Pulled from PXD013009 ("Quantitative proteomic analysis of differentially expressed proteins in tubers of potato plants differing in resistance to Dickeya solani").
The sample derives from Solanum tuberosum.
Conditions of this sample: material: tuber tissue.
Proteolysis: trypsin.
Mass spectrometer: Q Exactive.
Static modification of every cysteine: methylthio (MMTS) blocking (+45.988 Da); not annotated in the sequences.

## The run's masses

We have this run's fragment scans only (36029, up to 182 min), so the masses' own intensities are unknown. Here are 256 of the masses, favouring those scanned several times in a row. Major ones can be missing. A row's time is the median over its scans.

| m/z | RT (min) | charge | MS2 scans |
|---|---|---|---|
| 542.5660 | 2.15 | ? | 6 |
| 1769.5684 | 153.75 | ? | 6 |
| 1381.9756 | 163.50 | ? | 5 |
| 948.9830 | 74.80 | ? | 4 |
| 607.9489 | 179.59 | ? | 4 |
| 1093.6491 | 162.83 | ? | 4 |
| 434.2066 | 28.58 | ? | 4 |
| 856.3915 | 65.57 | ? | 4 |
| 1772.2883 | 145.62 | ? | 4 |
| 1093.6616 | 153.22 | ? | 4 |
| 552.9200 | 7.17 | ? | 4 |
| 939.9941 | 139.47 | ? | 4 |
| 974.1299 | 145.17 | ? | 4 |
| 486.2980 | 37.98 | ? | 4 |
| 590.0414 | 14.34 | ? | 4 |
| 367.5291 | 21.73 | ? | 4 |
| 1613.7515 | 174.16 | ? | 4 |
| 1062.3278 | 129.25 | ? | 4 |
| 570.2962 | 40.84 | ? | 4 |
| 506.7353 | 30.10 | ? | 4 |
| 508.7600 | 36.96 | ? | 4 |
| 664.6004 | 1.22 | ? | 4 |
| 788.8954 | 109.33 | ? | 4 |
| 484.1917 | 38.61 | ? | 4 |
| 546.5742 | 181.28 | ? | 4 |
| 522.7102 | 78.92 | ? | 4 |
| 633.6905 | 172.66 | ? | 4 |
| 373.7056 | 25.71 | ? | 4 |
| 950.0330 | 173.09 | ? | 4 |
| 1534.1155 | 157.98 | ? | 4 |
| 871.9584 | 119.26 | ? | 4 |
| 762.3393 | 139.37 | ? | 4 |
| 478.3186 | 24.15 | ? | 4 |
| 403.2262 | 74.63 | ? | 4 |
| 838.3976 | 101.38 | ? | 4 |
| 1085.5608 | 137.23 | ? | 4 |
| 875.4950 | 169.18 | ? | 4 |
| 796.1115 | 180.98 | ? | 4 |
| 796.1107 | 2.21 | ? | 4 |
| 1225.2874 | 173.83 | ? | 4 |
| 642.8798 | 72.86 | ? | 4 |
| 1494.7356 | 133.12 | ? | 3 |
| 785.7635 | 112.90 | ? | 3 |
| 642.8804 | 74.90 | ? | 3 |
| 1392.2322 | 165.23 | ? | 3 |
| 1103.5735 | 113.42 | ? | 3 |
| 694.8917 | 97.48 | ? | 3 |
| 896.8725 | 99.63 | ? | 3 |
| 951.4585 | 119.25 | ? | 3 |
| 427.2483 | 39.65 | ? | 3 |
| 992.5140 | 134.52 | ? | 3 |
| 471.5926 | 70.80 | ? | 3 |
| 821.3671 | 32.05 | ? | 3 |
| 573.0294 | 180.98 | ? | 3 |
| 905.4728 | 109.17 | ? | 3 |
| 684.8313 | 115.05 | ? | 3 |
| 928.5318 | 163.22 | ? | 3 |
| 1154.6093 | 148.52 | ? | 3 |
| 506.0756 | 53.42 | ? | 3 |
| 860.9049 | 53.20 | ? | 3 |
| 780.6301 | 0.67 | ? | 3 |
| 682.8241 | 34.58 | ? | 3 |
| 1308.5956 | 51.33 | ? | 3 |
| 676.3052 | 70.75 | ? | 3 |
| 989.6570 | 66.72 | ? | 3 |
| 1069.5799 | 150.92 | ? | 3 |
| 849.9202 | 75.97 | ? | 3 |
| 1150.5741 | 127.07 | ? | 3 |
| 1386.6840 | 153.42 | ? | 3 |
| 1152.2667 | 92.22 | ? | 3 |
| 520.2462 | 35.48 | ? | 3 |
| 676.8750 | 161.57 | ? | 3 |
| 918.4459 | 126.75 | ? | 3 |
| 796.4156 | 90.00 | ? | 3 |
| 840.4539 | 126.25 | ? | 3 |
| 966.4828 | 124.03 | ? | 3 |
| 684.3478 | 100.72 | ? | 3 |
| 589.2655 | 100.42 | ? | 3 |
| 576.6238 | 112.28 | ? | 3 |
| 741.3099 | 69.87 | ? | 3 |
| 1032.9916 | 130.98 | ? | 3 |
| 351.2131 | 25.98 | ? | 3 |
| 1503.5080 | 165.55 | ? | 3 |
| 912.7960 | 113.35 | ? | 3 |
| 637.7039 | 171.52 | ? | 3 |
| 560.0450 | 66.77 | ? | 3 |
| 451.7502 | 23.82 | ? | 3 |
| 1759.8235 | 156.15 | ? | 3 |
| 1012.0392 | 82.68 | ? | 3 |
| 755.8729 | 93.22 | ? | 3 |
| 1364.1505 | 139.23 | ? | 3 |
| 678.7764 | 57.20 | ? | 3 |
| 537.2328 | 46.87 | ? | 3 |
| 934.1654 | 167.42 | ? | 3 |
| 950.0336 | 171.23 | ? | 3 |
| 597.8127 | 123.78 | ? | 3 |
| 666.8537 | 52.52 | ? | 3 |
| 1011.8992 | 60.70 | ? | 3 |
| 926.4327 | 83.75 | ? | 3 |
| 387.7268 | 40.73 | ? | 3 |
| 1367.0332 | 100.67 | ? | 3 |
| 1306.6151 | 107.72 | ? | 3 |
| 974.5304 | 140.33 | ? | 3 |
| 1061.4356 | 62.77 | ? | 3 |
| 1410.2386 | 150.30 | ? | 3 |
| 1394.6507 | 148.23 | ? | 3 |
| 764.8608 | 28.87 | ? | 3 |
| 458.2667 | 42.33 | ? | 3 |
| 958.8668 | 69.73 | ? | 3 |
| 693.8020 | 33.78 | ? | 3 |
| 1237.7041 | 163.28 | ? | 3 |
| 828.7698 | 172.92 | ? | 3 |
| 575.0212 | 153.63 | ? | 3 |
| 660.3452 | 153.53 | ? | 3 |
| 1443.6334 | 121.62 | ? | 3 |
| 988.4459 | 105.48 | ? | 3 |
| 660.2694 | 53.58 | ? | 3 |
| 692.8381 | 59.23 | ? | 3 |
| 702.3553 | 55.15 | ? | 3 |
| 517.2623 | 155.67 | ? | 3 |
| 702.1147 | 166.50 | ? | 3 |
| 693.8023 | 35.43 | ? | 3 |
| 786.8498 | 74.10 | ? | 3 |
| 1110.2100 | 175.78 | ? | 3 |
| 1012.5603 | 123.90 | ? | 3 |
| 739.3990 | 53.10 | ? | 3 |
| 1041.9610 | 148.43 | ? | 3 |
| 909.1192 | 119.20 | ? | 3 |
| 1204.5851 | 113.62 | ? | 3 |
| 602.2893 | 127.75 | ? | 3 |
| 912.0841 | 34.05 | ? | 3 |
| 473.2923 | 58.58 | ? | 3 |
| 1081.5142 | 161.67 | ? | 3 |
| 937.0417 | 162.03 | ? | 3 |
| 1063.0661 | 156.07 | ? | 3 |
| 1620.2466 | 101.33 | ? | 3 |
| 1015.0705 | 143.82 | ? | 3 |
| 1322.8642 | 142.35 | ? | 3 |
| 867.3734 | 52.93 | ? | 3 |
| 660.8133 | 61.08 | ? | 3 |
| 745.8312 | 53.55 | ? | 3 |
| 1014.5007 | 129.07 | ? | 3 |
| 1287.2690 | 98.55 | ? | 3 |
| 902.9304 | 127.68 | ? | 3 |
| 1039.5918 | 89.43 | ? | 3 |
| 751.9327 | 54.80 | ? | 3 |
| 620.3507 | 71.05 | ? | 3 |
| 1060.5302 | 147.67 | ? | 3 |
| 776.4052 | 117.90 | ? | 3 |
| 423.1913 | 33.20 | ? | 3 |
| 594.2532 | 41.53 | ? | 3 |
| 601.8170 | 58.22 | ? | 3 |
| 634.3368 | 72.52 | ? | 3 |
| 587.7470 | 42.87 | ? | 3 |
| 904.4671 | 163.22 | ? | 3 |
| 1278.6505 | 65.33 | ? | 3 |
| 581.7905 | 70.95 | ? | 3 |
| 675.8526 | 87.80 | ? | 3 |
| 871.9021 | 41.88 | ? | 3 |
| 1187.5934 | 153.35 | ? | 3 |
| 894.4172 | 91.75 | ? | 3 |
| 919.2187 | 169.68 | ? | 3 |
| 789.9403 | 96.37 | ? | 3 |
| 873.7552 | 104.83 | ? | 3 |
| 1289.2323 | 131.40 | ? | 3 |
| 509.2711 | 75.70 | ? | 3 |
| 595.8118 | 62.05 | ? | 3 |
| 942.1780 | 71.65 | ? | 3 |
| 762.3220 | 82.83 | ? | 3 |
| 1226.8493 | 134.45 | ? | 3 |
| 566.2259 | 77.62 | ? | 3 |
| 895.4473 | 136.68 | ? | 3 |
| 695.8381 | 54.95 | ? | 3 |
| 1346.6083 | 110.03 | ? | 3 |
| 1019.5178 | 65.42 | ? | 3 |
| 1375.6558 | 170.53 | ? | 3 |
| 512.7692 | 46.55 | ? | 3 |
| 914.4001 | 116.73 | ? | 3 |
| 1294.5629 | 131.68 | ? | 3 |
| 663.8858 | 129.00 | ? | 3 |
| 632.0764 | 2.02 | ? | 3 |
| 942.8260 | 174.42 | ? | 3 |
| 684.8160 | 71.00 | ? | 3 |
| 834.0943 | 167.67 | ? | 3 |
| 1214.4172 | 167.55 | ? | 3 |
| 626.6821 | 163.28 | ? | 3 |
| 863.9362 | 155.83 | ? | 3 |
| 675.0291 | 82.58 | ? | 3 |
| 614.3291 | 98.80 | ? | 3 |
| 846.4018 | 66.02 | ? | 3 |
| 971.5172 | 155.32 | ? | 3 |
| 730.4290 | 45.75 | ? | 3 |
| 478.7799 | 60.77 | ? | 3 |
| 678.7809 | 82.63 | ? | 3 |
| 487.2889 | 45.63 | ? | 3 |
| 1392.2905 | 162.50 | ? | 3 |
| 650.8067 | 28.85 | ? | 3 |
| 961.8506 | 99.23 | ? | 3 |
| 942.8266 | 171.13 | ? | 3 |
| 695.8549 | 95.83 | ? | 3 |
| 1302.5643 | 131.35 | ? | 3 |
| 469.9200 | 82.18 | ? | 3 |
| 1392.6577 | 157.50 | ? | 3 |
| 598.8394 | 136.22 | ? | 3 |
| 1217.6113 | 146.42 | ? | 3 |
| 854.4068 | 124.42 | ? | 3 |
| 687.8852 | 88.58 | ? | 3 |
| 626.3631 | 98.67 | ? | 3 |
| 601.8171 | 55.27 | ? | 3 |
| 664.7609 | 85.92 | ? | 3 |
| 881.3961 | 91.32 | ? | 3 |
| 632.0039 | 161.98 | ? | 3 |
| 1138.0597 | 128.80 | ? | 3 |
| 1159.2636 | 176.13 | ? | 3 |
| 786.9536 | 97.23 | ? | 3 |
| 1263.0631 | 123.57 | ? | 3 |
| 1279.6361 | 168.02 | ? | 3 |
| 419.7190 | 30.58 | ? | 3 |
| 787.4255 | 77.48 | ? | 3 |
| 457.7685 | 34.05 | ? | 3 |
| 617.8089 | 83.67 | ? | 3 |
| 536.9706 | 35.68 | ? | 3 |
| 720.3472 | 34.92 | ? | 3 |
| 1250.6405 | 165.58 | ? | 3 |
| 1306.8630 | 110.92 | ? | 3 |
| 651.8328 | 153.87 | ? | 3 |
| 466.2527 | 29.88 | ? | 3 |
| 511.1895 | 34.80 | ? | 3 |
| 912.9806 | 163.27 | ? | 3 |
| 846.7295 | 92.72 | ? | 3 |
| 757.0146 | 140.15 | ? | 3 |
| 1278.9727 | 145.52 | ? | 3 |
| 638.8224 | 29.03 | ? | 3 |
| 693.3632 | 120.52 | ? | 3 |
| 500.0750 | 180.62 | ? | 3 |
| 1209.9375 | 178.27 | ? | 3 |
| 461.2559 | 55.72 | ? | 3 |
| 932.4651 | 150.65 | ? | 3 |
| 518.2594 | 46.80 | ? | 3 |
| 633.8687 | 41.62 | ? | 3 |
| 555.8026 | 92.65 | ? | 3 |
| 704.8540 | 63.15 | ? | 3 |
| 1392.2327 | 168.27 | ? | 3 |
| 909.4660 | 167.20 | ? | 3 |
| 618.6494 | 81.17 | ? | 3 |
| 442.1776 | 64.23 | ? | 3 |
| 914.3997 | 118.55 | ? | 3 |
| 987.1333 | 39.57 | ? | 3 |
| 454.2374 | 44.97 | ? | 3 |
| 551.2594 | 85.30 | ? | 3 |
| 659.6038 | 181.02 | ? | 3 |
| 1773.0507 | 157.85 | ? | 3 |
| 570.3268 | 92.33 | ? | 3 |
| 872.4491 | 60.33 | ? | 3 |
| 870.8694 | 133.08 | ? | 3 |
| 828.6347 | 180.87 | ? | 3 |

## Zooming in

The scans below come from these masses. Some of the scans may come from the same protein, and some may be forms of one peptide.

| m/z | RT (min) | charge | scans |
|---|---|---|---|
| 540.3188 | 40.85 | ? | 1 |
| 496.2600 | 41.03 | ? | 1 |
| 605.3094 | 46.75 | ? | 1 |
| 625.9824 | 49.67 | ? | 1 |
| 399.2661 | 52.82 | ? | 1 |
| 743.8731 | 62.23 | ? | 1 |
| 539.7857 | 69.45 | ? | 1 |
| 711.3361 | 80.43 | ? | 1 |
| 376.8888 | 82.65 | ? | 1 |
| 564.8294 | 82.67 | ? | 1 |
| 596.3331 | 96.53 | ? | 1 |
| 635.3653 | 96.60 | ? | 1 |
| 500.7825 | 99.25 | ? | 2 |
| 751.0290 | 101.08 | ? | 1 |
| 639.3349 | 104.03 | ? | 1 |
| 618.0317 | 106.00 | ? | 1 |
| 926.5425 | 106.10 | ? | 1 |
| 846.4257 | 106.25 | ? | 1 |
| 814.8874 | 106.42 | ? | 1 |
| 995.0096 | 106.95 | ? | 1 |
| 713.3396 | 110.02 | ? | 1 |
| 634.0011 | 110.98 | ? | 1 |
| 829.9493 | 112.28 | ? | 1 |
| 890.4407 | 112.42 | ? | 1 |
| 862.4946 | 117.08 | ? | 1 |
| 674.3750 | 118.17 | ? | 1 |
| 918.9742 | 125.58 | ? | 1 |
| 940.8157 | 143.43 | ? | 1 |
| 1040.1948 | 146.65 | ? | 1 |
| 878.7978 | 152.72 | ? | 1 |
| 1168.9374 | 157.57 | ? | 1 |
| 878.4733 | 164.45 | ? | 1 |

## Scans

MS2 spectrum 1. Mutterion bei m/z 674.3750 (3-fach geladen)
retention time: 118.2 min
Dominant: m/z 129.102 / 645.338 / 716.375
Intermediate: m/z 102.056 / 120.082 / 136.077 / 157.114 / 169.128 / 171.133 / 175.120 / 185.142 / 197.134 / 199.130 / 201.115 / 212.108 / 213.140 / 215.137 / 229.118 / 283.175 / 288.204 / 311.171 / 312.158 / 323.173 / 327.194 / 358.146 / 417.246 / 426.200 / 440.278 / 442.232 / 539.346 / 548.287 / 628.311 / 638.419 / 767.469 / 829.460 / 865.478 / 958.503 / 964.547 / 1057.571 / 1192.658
Candidate peptides:
- GGPVDPTKLVVELAPMEIR, high
Protein: Alpha-mannosidase (KY290_030217, A0ABQ7UR18)
Peaks accounted for: imm. E (102.056); y1 (175.120); int. VE (229.118); a4 (283.175); y2 (288.204); b4 (311.171); int. PVD (312.158); y5++ (323.173); int. PME (358.146); y3 (417.246); b5 (426.200); int. DPTK (442.232); y4 (548.287); y5-NH3 (628.311); y5 (645.338); y6 (716.375); y7 (829.460); b9 (865.478); y8 (958.503); b10 (964.547); y9 (1057.571); b12 (1192.658)

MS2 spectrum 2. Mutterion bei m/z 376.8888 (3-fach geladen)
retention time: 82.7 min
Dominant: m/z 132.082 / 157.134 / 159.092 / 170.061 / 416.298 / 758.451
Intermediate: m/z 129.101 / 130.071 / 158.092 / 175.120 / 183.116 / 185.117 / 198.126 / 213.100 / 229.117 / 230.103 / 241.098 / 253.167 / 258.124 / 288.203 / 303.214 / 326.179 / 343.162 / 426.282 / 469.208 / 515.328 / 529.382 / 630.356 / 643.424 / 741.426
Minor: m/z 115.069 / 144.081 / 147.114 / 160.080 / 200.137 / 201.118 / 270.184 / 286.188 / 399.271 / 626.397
Candidate peptides:
- WAIDNILRK, high
Protein: UspA domain-containing protein (KY290_001354, A0ABQ7WN99)
Peaks accounted for: y1-H2O (129.101); y1 (147.114); imm. W (159.092); y3-NH3++ (200.137); b2 (258.124); y2-NH3 (286.188); y2 (303.214); int. IDN (343.162); y3-NH3 (399.271); y3 (416.298); y4 (529.382); y5-NH3 (626.397); y5 (643.424); y6-NH3 (741.426); y6 (758.451)

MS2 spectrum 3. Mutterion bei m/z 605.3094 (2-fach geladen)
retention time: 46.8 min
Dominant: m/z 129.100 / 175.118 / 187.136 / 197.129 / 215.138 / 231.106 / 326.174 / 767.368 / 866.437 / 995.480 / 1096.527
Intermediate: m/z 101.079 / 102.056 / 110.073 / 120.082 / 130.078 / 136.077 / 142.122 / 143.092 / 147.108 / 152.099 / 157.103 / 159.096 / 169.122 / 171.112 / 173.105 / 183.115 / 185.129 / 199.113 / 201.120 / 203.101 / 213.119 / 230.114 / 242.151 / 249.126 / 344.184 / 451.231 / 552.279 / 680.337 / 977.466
Candidate peptides:
- ITEVSQTFER, high
Protein: PCI domain-containing protein (KY290_012435, A0ABQ7W3E5)
Peaks accounted for: imm. E (102.056); imm. F (120.082); y1 (175.118); b2-H2O (197.129); b2 (215.138); int. QT (230.114); b3-H2O (326.174); b3 (344.184); y3 (451.231); y4 (552.279); y5 (680.337); y6 (767.368); y7 (866.437); y8-H2O (977.466); y8 (995.480); y9 (1096.527)

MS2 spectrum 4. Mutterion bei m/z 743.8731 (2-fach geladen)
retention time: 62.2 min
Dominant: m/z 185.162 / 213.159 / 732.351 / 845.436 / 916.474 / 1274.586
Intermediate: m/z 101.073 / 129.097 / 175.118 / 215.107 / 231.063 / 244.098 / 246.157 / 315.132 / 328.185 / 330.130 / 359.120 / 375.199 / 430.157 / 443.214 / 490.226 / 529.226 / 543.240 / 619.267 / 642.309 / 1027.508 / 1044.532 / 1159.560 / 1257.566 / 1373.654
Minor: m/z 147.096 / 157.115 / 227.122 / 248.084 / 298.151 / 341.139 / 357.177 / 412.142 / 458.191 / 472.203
Candidate peptides:
- IVDDQAILEDEAR, high
Protein: Fructokinase (P37829)
Peaks accounted for: y1 (175.118); a2 (185.162); b2 (213.159); int. DD (231.063); y2 (246.157); int. DQA (315.132); b3 (328.185); int. VDD (330.130); int. DDQ (359.120); y3 (375.199); int. DDQA (430.157); b4 (443.214); int. VDDQ (458.191); y4 (490.226); y5 (619.267); b6 (642.309); y6 (732.351); y7 (845.436); y8 (916.474); y9-NH3 (1027.508); y9 (1044.532); y10 (1159.560); y11-NH3 (1257.566); y11 (1274.586); y12 (1373.654)

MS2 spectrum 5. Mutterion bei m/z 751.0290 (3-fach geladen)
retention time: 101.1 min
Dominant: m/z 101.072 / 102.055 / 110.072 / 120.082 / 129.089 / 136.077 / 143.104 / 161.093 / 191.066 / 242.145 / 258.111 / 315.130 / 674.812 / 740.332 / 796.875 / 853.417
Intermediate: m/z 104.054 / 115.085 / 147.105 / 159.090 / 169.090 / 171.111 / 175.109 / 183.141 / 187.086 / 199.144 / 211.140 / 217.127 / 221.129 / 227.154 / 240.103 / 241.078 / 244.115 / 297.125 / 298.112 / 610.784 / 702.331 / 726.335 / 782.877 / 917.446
Candidate peptides:
- VGQGHGVWHFDQMLLQEGAAA, fairly high
Protein: Ferritin (LOC102581985, M1AH14)
Peaks accounted for: imm. Q (101.072); imm. E (102.055); imm. M (104.054); imm. H (110.072); imm. F (120.082); imm. W (159.090); y2 (161.093); int. QE (258.111); int. QEG (315.130); b11++ (610.784); b12++ (674.812); b13++ (740.332); b14++ (796.875); b15++ (853.417); b16++ (917.446)

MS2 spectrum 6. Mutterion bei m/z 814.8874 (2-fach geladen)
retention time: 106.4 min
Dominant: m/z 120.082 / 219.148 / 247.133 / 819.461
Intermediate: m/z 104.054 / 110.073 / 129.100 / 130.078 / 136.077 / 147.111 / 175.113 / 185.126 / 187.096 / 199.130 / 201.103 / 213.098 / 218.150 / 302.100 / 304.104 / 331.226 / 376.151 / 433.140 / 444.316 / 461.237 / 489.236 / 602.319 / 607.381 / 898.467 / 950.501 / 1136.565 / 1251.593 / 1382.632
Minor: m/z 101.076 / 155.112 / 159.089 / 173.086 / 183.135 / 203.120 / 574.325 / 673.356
Candidate peptides:
- FVMDGEMPDYLLAK, high
Protein: 3-isopropylmalate dehydratase (LOC102602969, M1B1N3)
Peaks accounted for: imm. M (104.054); imm. F (120.082); imm. Y (136.077); y1 (147.111); int. LA (185.126); y2 (218.150); a2 (219.148); int. DGE (302.100); int. PDY (376.151); int. MDGE (433.140); y4 (444.316); int. PDYL (489.236); int. PDYLL (602.319); y5 (607.381); int. PDYLLA (673.356); y7 (819.461); y8 (950.501); y10 (1136.565); y11 (1251.593); y12 (1382.632)

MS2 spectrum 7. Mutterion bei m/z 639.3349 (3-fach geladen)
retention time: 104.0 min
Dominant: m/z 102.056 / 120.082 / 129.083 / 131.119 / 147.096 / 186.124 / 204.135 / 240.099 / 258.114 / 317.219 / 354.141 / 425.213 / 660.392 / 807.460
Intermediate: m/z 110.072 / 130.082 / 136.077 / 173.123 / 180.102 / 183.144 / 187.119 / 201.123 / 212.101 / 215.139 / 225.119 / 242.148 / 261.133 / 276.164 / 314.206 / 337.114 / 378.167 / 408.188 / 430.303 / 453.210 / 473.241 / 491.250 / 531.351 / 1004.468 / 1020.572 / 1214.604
Candidate peptides:
- LQSILM(ox)PLTEFDHVEK, low
Protein: Ferritin (LOC102581985, M1AH14), if the peptide is right
Peaks accounted for: imm. E (102.056); imm. H (110.072); imm. F (120.082); b2 (242.148); y8 (1004.468); y10 (1214.604)

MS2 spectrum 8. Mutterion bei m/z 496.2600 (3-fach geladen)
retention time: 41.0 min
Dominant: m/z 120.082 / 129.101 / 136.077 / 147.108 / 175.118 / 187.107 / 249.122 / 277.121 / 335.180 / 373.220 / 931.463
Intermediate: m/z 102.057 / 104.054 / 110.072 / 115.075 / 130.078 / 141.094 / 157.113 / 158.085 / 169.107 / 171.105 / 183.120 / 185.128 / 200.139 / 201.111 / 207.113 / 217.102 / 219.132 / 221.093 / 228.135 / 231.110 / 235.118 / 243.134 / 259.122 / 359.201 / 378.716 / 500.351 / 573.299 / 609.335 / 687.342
Candidate peptides:
- INAKEPFNAEPTR, high
Protein: Sulfite oxidase (KY290_004346, A0ABQ7WVH1)
Peaks accounted for: imm. F (120.082); y1 (175.118); a2 (200.139); b2 (228.135); y3 (373.220); y5 (573.299); y6 (687.342); y8 (931.463)

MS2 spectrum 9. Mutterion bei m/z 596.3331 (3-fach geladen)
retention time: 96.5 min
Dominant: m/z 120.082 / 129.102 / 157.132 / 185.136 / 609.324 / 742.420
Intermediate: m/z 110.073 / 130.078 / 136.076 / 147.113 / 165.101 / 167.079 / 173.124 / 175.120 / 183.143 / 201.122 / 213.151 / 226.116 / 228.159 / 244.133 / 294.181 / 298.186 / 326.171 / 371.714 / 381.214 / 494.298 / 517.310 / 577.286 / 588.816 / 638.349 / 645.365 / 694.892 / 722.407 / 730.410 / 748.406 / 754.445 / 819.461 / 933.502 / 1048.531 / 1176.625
Candidate peptides:
- KEFMLVPSLPQASLAR, fairly high
Protein: Ferritin (LOC102581985, M1AH14)
Peaks accounted for: imm. F (120.082); y1 (175.120); y7++ (371.714); y5 (517.310); y6 (645.365); y7 (742.420); b6 (748.406)

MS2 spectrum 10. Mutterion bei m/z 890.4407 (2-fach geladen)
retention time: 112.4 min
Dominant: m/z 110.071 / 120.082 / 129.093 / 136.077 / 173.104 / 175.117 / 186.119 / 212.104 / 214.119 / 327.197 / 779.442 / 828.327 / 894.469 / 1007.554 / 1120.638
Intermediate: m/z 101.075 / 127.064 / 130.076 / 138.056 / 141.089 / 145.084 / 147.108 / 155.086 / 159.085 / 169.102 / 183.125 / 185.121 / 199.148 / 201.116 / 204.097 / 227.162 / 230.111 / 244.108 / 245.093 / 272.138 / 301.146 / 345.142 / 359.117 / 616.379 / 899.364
Candidate peptides:
- ATGADDEILDYTNLLR, high
Protein: Importin beta-1 (LOC102584682, M1BQ94)
Peaks accounted for: imm. Y (136.077); y1 (175.117); b3-H2O (212.104); b3 (230.111); int. TGAD (345.142); int. GADD (359.117); y5 (616.379); y6 (779.442); y7 (894.469); y8 (1007.554); y9 (1120.638)

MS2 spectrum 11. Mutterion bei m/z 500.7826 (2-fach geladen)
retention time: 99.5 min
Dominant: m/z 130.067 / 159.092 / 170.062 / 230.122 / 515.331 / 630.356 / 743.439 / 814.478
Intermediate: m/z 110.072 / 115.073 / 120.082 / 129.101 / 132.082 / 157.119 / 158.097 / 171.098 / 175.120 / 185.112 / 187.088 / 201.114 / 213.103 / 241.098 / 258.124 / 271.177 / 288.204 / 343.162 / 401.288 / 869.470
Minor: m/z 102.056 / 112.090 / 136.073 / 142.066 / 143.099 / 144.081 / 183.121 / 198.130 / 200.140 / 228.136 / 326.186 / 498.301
Against scan 2, the neutral mass is about 128.09 Da lighter. The peaks in common include scan 2's b2. Moved by the same mass: that scan's y2 to 175.120 (y1 here), y3 to 288.204 (y2 here), y4 to 401.288 (y3 here), y5 to 515.331 (y4 here), y6 to 630.356 (y5 here).
Candidate peptides:
- WAIDNILR, high
Protein: UspA domain-containing protein (KY290_001354, A0ABQ7WN99)
Peaks accounted for: imm. W (159.092); y1 (175.120); int. NI-CO (200.140); int. NI (228.136); b2 (258.124); y2-NH3 (271.177); y2 (288.204); int. IDN (343.162); y3 (401.288); y4-NH3 (498.301); y4 (515.331); y5 (630.356); y6 (743.439); y7 (814.478)

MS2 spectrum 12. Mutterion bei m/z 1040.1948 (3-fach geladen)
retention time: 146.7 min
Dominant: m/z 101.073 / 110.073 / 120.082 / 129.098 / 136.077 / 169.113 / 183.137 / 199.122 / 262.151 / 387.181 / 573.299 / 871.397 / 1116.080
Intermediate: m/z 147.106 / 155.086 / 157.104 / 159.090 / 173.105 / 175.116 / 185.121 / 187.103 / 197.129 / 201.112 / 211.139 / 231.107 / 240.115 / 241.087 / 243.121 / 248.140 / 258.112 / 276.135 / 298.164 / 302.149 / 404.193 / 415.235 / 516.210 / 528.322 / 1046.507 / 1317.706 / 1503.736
Candidate peptides:
- QFQEQNLPGFLLSLSGELASEEKPVDSR, fairly high
Protein: Importin beta-1 (LOC102584682, M1BQ94)
Peaks accounted for: a1 (101.073); imm. F (120.082); y1 (175.116); int. PV (197.129); a2 (248.140); y2 (262.151); b2 (276.135); int. PGF (302.149); b3 (404.193); int. LPGF (415.235); b4-NH3 (516.210); int. PGFLL (528.322); y5 (573.299); b7-NH3 (871.397); y9 (1046.507); y21++ (1116.080); y14 (1503.736)

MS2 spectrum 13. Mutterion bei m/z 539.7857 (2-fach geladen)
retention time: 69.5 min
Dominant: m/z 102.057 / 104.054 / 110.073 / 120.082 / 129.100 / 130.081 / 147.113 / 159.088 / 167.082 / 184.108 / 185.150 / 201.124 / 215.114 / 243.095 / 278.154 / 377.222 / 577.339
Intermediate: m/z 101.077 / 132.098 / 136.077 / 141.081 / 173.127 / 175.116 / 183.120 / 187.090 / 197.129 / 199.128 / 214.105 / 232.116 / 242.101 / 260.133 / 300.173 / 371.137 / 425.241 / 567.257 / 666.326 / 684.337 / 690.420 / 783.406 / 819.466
Candidate peptides:
- QMEITVVMK, high
Protein: UspA domain-containing protein (KY290_001354, A0ABQ7WN99)
Peaks accounted for: imm. E (102.057); imm. M (104.054); y1 (147.113); y2 (278.154); b3-H2O (371.137); y3 (377.222); y5 (577.339); b6-H2O (684.337); y6 (690.420); b7-H2O (783.406); y7 (819.466)

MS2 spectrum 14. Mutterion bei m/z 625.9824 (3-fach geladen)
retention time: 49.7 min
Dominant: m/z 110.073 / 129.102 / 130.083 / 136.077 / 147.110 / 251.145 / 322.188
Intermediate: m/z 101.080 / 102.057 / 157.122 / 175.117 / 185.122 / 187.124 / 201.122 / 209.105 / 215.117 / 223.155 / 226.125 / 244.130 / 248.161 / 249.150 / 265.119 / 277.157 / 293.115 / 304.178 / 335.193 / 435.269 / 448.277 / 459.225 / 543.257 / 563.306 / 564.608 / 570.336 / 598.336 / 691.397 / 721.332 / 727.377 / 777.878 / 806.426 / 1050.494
Candidate peptides:
- LAHLYEVDEDKDLSTK, high
Protein: Alpha-mannosidase (KY290_030217, A0ABQ7UR18)
Peaks accounted for: imm. H (110.073); y1-H2O (129.102); imm. Y (136.077); int. LS (201.122); int. AH (209.105); int. DK (244.130); y2 (248.161); int. YE-CO (265.119); int. LY (277.157); int. YE (293.115); b3-H2O (304.178); b3 (322.188); y3 (335.193); b4 (435.269); y4 (448.277); int. HLYE (543.257); y5 (563.306); y14+++ (564.608); b5 (598.336); y6 (691.397); y12++ (721.332); b6 (727.377); y13++ (777.878); y7 (806.426); y9 (1050.494)

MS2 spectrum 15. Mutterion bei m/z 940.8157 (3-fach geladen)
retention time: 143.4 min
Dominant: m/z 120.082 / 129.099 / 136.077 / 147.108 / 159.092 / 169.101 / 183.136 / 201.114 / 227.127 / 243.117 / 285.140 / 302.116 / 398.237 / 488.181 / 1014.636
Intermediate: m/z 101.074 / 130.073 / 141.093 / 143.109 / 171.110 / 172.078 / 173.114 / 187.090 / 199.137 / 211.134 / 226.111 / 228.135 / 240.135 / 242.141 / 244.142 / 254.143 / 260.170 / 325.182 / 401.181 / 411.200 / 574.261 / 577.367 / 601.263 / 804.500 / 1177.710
Candidate peptides:
- ADWDLQVNQPAAGNYYPINLGLFLK, fairly high
Protein: Alpha-mannosidase (KY290_030217, A0ABQ7UR18)
Peaks accounted for: imm. F (120.082); imm. Y (136.077); imm. W (159.092); int. PAA (240.135); int. NQPA (411.200); b4 (488.181); int. PAAGNY (574.261); y5 (577.367); b5 (601.263); y7 (804.500); y9 (1014.636); y10 (1177.710)

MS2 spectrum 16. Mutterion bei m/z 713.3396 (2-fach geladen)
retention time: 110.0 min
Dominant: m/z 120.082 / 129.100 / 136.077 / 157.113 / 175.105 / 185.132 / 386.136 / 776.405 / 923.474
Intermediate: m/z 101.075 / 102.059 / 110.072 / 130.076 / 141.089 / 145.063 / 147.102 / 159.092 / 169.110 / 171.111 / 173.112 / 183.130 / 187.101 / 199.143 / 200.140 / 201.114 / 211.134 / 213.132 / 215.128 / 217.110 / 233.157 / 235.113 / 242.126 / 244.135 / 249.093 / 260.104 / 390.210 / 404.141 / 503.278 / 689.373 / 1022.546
Candidate peptides:
- SGSGDVFSWLTNR, high
Protein: SUN domain-containing protein (KY290_004100, A0ABQ7WWY4)
Peaks accounted for: imm. F (120.082); b2 (145.063); imm. W (159.092); y3 (390.210); b5 (404.141); y5 (689.373); y6 (776.405); y7 (923.474); y8 (1022.546)

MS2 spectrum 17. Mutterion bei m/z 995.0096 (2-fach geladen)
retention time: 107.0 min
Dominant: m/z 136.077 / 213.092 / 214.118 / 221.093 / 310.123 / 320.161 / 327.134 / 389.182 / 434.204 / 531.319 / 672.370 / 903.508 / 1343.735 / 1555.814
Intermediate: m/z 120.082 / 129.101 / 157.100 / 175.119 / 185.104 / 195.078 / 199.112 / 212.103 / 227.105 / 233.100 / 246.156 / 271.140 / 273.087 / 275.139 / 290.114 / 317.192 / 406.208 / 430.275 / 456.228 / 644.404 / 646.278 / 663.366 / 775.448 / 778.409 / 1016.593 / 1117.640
Candidate peptides:
- YGVNPDPETLQMITLAAR, high
Protein: UspA domain-containing protein (KY290_001354, A0ABQ7WN99)
Peaks accounted for: imm. Y (136.077); y1 (175.119); int. NP (212.103); int. VN (214.118); b2 (221.093); y2 (246.156); int. GVN (271.140); y3 (317.192); b3 (320.161); a4 (406.208); y4 (430.275); b4 (434.204); y5 (531.319); y6 (644.404); b6 (646.278); y12-H2O++ (663.366); y12++ (672.370); y7 (775.448); y14++ (778.409); y8 (903.508); y9 (1016.593); y10 (1117.640); y12 (1343.735); y14 (1555.814)

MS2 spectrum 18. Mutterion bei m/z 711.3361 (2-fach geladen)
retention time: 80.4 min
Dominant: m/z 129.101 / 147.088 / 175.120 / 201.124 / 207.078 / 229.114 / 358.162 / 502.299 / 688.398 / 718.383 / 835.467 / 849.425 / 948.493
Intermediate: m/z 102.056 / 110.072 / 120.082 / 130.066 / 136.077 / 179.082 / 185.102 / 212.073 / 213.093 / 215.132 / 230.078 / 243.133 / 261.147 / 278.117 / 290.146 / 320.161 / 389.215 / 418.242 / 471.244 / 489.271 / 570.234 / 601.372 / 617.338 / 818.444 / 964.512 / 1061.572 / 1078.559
Candidate peptides:
- DNNNEFSVLVDR, high
Protein: Alpha-mannosidase (KY290_030217, A0ABQ7UR18)
Peaks accounted for: imm. E (102.056); imm. F (120.082); y1 (175.120); b2 (230.078); y2 (290.146); y3 (389.215); y7++ (418.242); y4 (502.299); y5 (601.372); y6 (688.398); y7-NH3 (818.444); y7 (835.467); y8 (964.512); y9 (1078.559)
Probably mixed in: DIELVMTQAGVSR [z=2] - b3 (358.162); b4 (471.244); y6 (617.338); y7 (718.383); y8 (849.425); y9 (948.493)

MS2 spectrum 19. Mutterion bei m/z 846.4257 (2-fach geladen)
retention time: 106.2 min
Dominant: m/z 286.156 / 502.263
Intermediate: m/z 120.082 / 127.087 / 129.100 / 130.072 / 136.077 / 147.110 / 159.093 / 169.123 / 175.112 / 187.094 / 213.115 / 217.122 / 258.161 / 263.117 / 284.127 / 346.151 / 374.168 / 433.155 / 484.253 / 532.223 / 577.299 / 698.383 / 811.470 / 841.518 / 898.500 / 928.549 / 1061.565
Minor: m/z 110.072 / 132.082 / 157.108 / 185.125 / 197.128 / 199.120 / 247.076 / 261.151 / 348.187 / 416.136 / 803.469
Candidate peptides:
- VWMDVYSLPVPGSGGK, high
Protein: 3-isopropylmalate dehydratase (LOC102602969, M1B1N3)
Peaks accounted for: imm. Y (136.077); imm. W (159.093); int. PV (197.128); int. MD (247.076); a2 (258.161); b2 (286.156); y4 (348.187); int. WMD (433.155); y6-H2O (484.253); y6 (502.263); b4 (532.223); y8 (698.383); y9 (811.470); y10 (898.500); y11 (1061.565)

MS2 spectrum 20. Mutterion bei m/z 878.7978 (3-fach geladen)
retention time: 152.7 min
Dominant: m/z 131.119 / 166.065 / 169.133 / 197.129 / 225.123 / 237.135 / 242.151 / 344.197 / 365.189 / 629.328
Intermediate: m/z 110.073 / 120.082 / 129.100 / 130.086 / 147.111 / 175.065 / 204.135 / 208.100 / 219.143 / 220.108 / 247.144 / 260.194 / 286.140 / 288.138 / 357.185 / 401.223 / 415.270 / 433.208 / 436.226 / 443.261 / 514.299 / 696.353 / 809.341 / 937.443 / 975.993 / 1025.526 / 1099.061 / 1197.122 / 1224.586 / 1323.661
Candidate peptides:
- IQPVFVADVASAIVSSLKDNGTSMGK, fairly high
Protein: NAD-dependent epimerase/dehydratase domain-containing protein (KY290_038402, A0ABQ7U067)
Peaks accounted for: imm. F (120.082); y1-NH3 (130.086); y1 (147.111); y2 (204.135); b2-NH3 (225.123); b2 (242.151); int. VAD (286.140); int. PVF (344.197); int. FVAD (433.208); int. PVFVA (514.299); int. PVFVAD (629.328); y8 (809.341); y9 (937.443); y20++ (975.993); y21++ (1025.526); y22++ (1099.061); y24++ (1197.122); y12 (1224.586); y13 (1323.661)

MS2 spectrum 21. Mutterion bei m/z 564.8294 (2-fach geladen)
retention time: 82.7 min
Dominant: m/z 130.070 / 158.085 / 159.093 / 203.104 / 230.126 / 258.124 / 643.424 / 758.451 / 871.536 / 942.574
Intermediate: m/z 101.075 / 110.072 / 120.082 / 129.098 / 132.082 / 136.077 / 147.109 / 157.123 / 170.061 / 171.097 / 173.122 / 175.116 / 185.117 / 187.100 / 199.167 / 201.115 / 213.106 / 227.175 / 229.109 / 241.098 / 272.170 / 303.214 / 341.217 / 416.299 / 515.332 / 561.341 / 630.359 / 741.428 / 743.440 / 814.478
The same neutral mass as scan 2, in a different charge state and at about the same time. Shared peaks include that scan's b2, y2, y3, y5 and y6.
Candidate peptides:
- WAIDNILRK, high
Protein: UspA domain-containing protein (KY290_001354, A0ABQ7WN99)
Peaks accounted for: imm. W (159.093); int. IL (227.175); a2 (230.126); b2 (258.124); y2 (303.214); int. NIL (341.217); y3 (416.299); y5 (643.424); y6-NH3 (741.428); y6 (758.451); y7 (871.536); y8 (942.574)

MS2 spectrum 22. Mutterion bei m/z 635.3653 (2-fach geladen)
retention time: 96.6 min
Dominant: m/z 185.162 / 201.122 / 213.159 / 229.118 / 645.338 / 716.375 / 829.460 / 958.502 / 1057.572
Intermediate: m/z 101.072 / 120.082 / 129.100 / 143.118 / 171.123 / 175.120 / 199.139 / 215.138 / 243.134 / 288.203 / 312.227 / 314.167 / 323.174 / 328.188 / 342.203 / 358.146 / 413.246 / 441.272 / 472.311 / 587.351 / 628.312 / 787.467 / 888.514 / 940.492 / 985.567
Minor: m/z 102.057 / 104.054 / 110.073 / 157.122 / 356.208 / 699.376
Against scan 1, this peptide measures about 751.39 Da lighter. The peaks in common include that scan's y1, y2, y5, y5++, y6, y7, y8 and y9. Shifted by that mass: that scan's b10 to 213.159 (b2 here), b12 to 441.272 (b4 here).
Candidate peptides:
- LVVELAPMEIR, high
Protein: Alpha-mannosidase (KY290_030217, A0ABQ7UR18)
Peaks accounted for: imm. M (104.054); y1 (175.120); a2 (185.162); int. VE-CO (201.122); b2 (213.159); int. EL-CO (215.138); int. VE (229.118); int. EL (243.134); y2 (288.203); b3 (312.227); y5-H2O++ (314.167); y5++ (323.174); int. VVE (328.188); int. VEL (342.203); int. PME (358.146); b4 (441.272); y5-NH3 (628.312); y5 (645.338); y6 (716.375); y7 (829.460); y8-H2O (940.492); y8 (958.502); y9 (1057.572)

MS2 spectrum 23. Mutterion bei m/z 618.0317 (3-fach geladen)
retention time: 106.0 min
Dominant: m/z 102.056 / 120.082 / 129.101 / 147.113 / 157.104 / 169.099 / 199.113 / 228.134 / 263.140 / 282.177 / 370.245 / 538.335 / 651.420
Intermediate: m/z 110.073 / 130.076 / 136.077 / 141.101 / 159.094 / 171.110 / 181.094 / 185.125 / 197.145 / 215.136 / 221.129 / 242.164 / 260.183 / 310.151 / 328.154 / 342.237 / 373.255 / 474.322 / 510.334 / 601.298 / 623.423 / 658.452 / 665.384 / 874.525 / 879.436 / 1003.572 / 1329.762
Candidate peptides:
- KGAIPALPTESEALTLLK, fairly high
Protein: Fructokinase (P37829)
Peaks accounted for: imm. E (102.056); y1-H2O (129.101); y1 (147.113); b2-NH3 (169.099); b4 (370.245); b6 (538.335); a7 (623.423); b7 (651.420); y6 (658.452); y8 (874.525); y9 (1003.572)

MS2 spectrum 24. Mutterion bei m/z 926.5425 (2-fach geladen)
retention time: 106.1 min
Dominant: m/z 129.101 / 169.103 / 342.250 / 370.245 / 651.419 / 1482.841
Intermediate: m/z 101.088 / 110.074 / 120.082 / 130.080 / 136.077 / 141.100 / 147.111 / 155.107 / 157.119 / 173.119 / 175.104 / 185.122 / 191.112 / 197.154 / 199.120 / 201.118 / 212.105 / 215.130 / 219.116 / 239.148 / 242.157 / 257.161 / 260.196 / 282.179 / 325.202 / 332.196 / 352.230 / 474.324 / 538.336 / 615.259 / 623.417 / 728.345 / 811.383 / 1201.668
Same neutral mass as scan 23, in a different charge state and at about the same time. Shared peaks include scan 23's b4, b6, b7 and y1.
Candidate peptides:
- KGAIPALPTESEALTLLK, fairly high
Protein: Fructokinase (P37829)
Peaks accounted for: y1-H2O (129.101); y1 (147.111); b3-H2O (239.148); b3 (257.161); y2 (260.196); int. AIP (282.179); a4 (342.250); b4 (370.245); y4 (474.324); b6 (538.336); int. PTESEA (615.259); b7 (651.419); y11 (1201.668); y14 (1482.841)

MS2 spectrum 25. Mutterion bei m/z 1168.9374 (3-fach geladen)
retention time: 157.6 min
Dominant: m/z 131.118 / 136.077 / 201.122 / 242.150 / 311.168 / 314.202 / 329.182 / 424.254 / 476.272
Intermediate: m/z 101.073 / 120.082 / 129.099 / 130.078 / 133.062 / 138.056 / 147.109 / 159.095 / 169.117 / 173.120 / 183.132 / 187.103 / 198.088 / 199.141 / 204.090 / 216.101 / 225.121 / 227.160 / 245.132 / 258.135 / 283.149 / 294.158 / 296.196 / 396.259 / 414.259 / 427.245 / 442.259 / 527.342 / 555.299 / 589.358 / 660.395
Candidate peptides:
- LQSILMPLTEFDHVEKGDALYAMELALSLEK, low
Protein: Ferritin (LOC102581985, M1AH14), if the peptide is right
Peaks accounted for: imm. F (120.082); imm. Y (136.077); int. SI (201.122); b2-NH3 (225.121); b2 (242.150); int. LM (245.132); b3-H2O (311.168); b3 (329.182); b4-H2O (424.254); y4 (476.272); y5 (589.358); y6 (660.395)

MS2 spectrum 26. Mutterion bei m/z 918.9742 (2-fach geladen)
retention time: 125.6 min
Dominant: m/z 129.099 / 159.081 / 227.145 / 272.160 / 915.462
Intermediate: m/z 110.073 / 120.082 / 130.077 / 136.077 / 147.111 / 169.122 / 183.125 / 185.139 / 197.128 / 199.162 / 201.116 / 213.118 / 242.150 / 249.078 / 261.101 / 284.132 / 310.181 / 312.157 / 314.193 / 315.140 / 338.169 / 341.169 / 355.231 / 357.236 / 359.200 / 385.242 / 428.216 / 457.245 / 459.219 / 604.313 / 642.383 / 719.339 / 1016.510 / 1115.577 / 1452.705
Candidate peptides:
- SALISSYVTPVDFFYK, high
Protein: Sulfite oxidase (KY290_004346, A0ABQ7WVH1)
Peaks accounted for: imm. F (120.082); imm. Y (136.077); y1 (147.111); int. PV (197.128); b3 (272.160); int. PVD (312.157); b4 (385.242); y3 (457.245); y4 (604.313); y5 (719.339); y7 (915.462); y8 (1016.510); y9 (1115.577); y12 (1452.705)

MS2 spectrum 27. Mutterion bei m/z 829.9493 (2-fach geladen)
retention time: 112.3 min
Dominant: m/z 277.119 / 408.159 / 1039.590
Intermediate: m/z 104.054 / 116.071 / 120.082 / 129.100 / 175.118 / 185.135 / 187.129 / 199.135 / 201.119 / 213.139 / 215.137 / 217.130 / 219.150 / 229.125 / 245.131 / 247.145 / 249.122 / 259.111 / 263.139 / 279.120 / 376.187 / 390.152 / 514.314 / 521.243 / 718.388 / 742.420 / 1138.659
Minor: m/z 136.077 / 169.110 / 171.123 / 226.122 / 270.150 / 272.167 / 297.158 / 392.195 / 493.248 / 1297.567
Candidate peptides:
- EFMLVPSLPQASLAR, fairly high
Protein: Ferritin (LOC102581985, M1AH14)
Peaks accounted for: imm. M (104.054); imm. F (120.082); y1 (175.118); int. ML (245.131); a2 (249.122); b2-H2O (259.111); b2 (277.119); int. PQA (297.158); b3-H2O (390.152); b3 (408.159); a4 (493.248); b4 (521.243); y7 (742.420); y10 (1039.590); y11 (1138.659)

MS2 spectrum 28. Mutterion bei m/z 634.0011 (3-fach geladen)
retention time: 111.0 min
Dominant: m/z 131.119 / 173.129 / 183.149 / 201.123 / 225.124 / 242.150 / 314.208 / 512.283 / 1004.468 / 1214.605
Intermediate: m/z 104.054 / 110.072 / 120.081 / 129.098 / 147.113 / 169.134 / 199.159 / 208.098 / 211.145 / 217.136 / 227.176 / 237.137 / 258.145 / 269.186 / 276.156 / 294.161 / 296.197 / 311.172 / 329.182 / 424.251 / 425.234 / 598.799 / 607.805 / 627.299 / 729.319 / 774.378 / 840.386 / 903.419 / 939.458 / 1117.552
Candidate peptides:
- LQSILMPLTEFDHVEK, high
Protein: Ferritin (LOC102581985, M1AH14)
Peaks accounted for: imm. M (104.054); imm. H (110.072); imm. F (120.081); y1 (147.113); int. SI-CO (173.129); int. PL-CO (183.149); int. SI (201.123); int. PL (211.145); b2-NH3 (225.124); int. IL (227.176); int. HV (237.137); b2 (242.150); y2-H2O (258.145); y2 (276.156); int. SIL-H2O (296.197); b3-H2O (311.172); int. SIL (314.208); b3 (329.182); b4-H2O (424.251); y4 (512.283); y10-H2O++ (598.799); y10++ (607.805); y6 (774.378); y7 (903.419); y8 (1004.468); y9 (1117.552); y10 (1214.605)

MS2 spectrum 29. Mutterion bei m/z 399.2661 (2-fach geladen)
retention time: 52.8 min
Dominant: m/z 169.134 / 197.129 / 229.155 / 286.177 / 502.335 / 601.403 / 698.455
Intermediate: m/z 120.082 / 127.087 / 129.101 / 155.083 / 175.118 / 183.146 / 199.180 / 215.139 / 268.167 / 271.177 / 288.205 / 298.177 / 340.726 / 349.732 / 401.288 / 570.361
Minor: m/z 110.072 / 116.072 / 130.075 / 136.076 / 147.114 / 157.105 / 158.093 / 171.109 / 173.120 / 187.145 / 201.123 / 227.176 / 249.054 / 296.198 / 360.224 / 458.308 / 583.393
Candidate peptides:
- VPVTILR, high
Protein: Alpha-mannosidase (KY290_030217, A0ABQ7UR18)
Peaks accounted for: y1-NH3 (158.093); a2 (169.134); y1 (175.118); int. TI-CO (187.145); b2 (197.129); int. IL-CO (199.180); int. VT (201.123); int. TI (215.139); int. IL (227.176); y2-NH3 (271.177); y2 (288.205); b3 (296.198); int. PVT (298.177); y6-H2O++ (340.726); y6++ (349.732); y3 (401.288); y4 (502.335); y5-H2O (583.393); y5 (601.403); y6 (698.455)

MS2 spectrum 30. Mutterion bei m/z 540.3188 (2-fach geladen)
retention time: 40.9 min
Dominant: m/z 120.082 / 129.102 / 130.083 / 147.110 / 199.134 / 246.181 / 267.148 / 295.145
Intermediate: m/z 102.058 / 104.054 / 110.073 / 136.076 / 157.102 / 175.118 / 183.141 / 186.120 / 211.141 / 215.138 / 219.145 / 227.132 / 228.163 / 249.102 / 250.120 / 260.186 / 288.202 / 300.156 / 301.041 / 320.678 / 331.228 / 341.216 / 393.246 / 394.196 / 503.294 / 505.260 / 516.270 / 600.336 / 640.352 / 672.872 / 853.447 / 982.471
Candidate peptides:
- LLNVHAVASR, medium
Protein: Ferritin (LOC102581985, M1AH14), if the peptide is right
Peaks accounted for: imm. H (110.073); y1 (175.118); y6++ (320.678); b3 (341.216); y5 (503.294); y6 (640.352)

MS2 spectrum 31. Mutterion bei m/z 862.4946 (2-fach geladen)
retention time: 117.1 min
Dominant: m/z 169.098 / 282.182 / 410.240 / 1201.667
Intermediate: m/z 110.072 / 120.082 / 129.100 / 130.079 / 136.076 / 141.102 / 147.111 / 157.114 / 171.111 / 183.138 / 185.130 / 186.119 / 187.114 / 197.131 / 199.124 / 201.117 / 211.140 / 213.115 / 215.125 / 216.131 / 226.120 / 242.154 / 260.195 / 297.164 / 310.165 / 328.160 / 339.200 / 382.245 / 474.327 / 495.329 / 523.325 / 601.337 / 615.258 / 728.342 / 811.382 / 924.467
Against scan 24, this peptide measures about 128.10 Da lighter. Shared peaks include scan 24's y1, y2, y4 and y11. Shifted by that mass: that scan's b4 to 242.154 (b3 here), b6 to 410.240 (b5 here), b7 to 523.325 (b6 here).
Candidate peptides:
- GAIPALPTESEALTLLK, fairly high
Protein: Fructokinase (P37829)
Peaks accounted for: y1 (147.111); b3 (242.154); y2 (260.195); int. AIP (282.182); b4 (339.200); a5 (382.245); b5 (410.240); y4 (474.327); a6 (495.329); b6 (523.325); y11++ (601.337); int. PTESEA (615.258); y11 (1201.667)

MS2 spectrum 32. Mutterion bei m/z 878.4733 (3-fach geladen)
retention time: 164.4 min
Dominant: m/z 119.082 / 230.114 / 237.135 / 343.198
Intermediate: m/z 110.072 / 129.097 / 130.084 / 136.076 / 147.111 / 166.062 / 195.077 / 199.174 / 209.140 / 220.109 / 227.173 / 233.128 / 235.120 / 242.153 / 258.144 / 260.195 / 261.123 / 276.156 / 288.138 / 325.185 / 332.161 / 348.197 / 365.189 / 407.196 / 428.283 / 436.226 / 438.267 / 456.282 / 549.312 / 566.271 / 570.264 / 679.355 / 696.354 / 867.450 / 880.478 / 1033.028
Candidate peptides:
- TQLLIPYAPHILQFLDSIYMEK, fairly high
Protein: Importin beta-1 (LOC102584682, M1BQ94)
Peaks accounted for: imm. H (110.072); y1-NH3 (130.084); imm. Y (136.076); y1 (147.111); b2 (230.114); int. PY-CO (233.128); int. PH (235.120); y2-H2O (258.144); int. PY (261.123); y2 (276.156); b3-H2O (325.185); int. PYA (332.161); b3 (343.198); y3 (407.196); b4-H2O (438.267); b4 (456.282); int. PYAPH (566.271); y4 (570.264); int. PYAPHI (679.355); y14++ (867.450); y17++ (1033.028)

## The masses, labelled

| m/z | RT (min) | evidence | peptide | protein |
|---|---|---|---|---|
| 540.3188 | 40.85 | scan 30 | LLNVHAVASR (uncertain) | Ferritin (M1AH14), if the peptide is right |
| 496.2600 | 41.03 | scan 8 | INAKEPFNAEPTR | Sulfite oxidase (A0ABQ7WVH1) |
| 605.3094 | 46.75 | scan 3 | ITEVSQTFER | PCI domain-containing protein (A0ABQ7W3E5) |
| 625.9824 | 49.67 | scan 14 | LAHLYEVDEDKDLSTK | Alpha-mannosidase (A0ABQ7UR18) |
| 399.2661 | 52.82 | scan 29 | VPVTILR | Alpha-mannosidase (A0ABQ7UR18) |
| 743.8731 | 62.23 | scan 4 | IVDDQAILEDEAR | Fructokinase (P37829) |
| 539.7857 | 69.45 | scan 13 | QMEITVVMK | UspA domain-containing protein (A0ABQ7WN99) |
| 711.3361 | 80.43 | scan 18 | DNNNEFSVLVDR | Alpha-mannosidase (A0ABQ7UR18) |
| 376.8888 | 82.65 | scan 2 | WAIDNILRK | UspA domain-containing protein (A0ABQ7WN99) |
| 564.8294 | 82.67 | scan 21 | WAIDNILRK | UspA domain-containing protein (A0ABQ7WN99) |
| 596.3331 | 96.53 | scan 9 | KEFMLVPSLPQASLAR | Ferritin (M1AH14) |
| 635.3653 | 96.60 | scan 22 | LVVELAPMEIR | Alpha-mannosidase (A0ABQ7UR18) |
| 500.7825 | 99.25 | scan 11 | WAIDNILR | UspA domain-containing protein (A0ABQ7WN99) |
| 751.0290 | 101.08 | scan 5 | VGQGHGVWHFDQMLLQEGAAA | Ferritin (M1AH14) |
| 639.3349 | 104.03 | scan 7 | LQSILM(ox)PLTEFDHVEK (uncertain) | Ferritin (M1AH14), if the peptide is right |
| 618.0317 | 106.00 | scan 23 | KGAIPALPTESEALTLLK | Fructokinase (P37829) |
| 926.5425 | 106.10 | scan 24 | KGAIPALPTESEALTLLK | Fructokinase (P37829) |
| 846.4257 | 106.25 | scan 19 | VWMDVYSLPVPGSGGK | 3-isopropylmalate dehydratase (M1B1N3) |
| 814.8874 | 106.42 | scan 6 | FVMDGEMPDYLLAK | 3-isopropylmalate dehydratase (M1B1N3) |
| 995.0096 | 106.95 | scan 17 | YGVNPDPETLQMITLAAR | UspA domain-containing protein (A0ABQ7WN99) |
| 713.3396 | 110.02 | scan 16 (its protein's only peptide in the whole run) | SGSGDVFSWLTNR | SUN domain-containing protein (A0ABQ7WWY4) (rests on one peptide) |
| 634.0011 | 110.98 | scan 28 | LQSILMPLTEFDHVEK | Ferritin (M1AH14) |
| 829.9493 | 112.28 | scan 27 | EFMLVPSLPQASLAR | Ferritin (M1AH14) |
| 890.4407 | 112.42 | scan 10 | ATGADDEILDYTNLLR | Importin beta-1 (M1BQ94) |
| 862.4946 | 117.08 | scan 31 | GAIPALPTESEALTLLK | Fructokinase (P37829) |
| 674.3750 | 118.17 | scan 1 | GGPVDPTKLVVELAPMEIR | Alpha-mannosidase (A0ABQ7UR18) |
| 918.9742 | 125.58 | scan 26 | SALISSYVTPVDFFYK | Sulfite oxidase (A0ABQ7WVH1) |
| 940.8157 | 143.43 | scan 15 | ADWDLQVNQPAAGNYYPINLGLFLK | Alpha-mannosidase (A0ABQ7UR18) |
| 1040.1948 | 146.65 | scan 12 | QFQEQNLPGFLLSLSGELASEEKPVDSR | Importin beta-1 (M1BQ94) |
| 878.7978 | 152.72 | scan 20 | IQPVFVADVASAIVSSLKDNGTSMGK | NAD-dependent epimerase/dehydratase domain-containing protein (A0ABQ7U067) |
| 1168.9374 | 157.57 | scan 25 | LQSILMPLTEFDHVEKGDALYAMELALSLEK (uncertain) | Ferritin (M1AH14), if the peptide is right |
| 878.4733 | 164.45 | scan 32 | TQLLIPYAPHILQFLDSIYMEK | Importin beta-1 (M1BQ94) |

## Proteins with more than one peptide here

- Scans 1, 14, 15, 18, 22 and 29: 6 peptides of Alpha-mannosidase (KY290_030217, A0ABQ7UR18). These scans cover residues 676-682, 761-797, 923-938 and 990-1008 of its 1028 residues.
- Scans 2, 11, 13, 17 and 21: 4 peptides of UspA domain-containing protein (KY290_001354, A0ABQ7WN99). These scans cover residues 24-32 and 77-103 of its 163 residues.
- Scans 4, 23, 24 and 31: 3 peptides of Fructokinase (P37829). These scans cover residues 268-280 and 299-316 of its 319 residues.
- Scans 5, 9, 27 and 28: 4 peptides of Ferritin (LOC102581985, M1AH14). These scans cover residues 63-78, 151-166 and 231-251 of its 251 residues. Scans 7, 25 and 30 may belong here too.
- Scans 6 and 19: 2 peptides of 3-isopropylmalate dehydratase (LOC102602969, M1B1N3). These scans cover residues 239-252 and 411-426 of its 509 residues.
- Scans 8 and 26: 2 peptides of Sulfite oxidase (KY290_004346, A0ABQ7WVH1). These scans cover residues 22-50 of its 393 residues.
- Scans 10, 12 and 32: 3 peptides of Importin beta-1 (LOC102584682, M1BQ94). These scans cover residues 27-54, 745-760 and 780-801 of its 868 residues.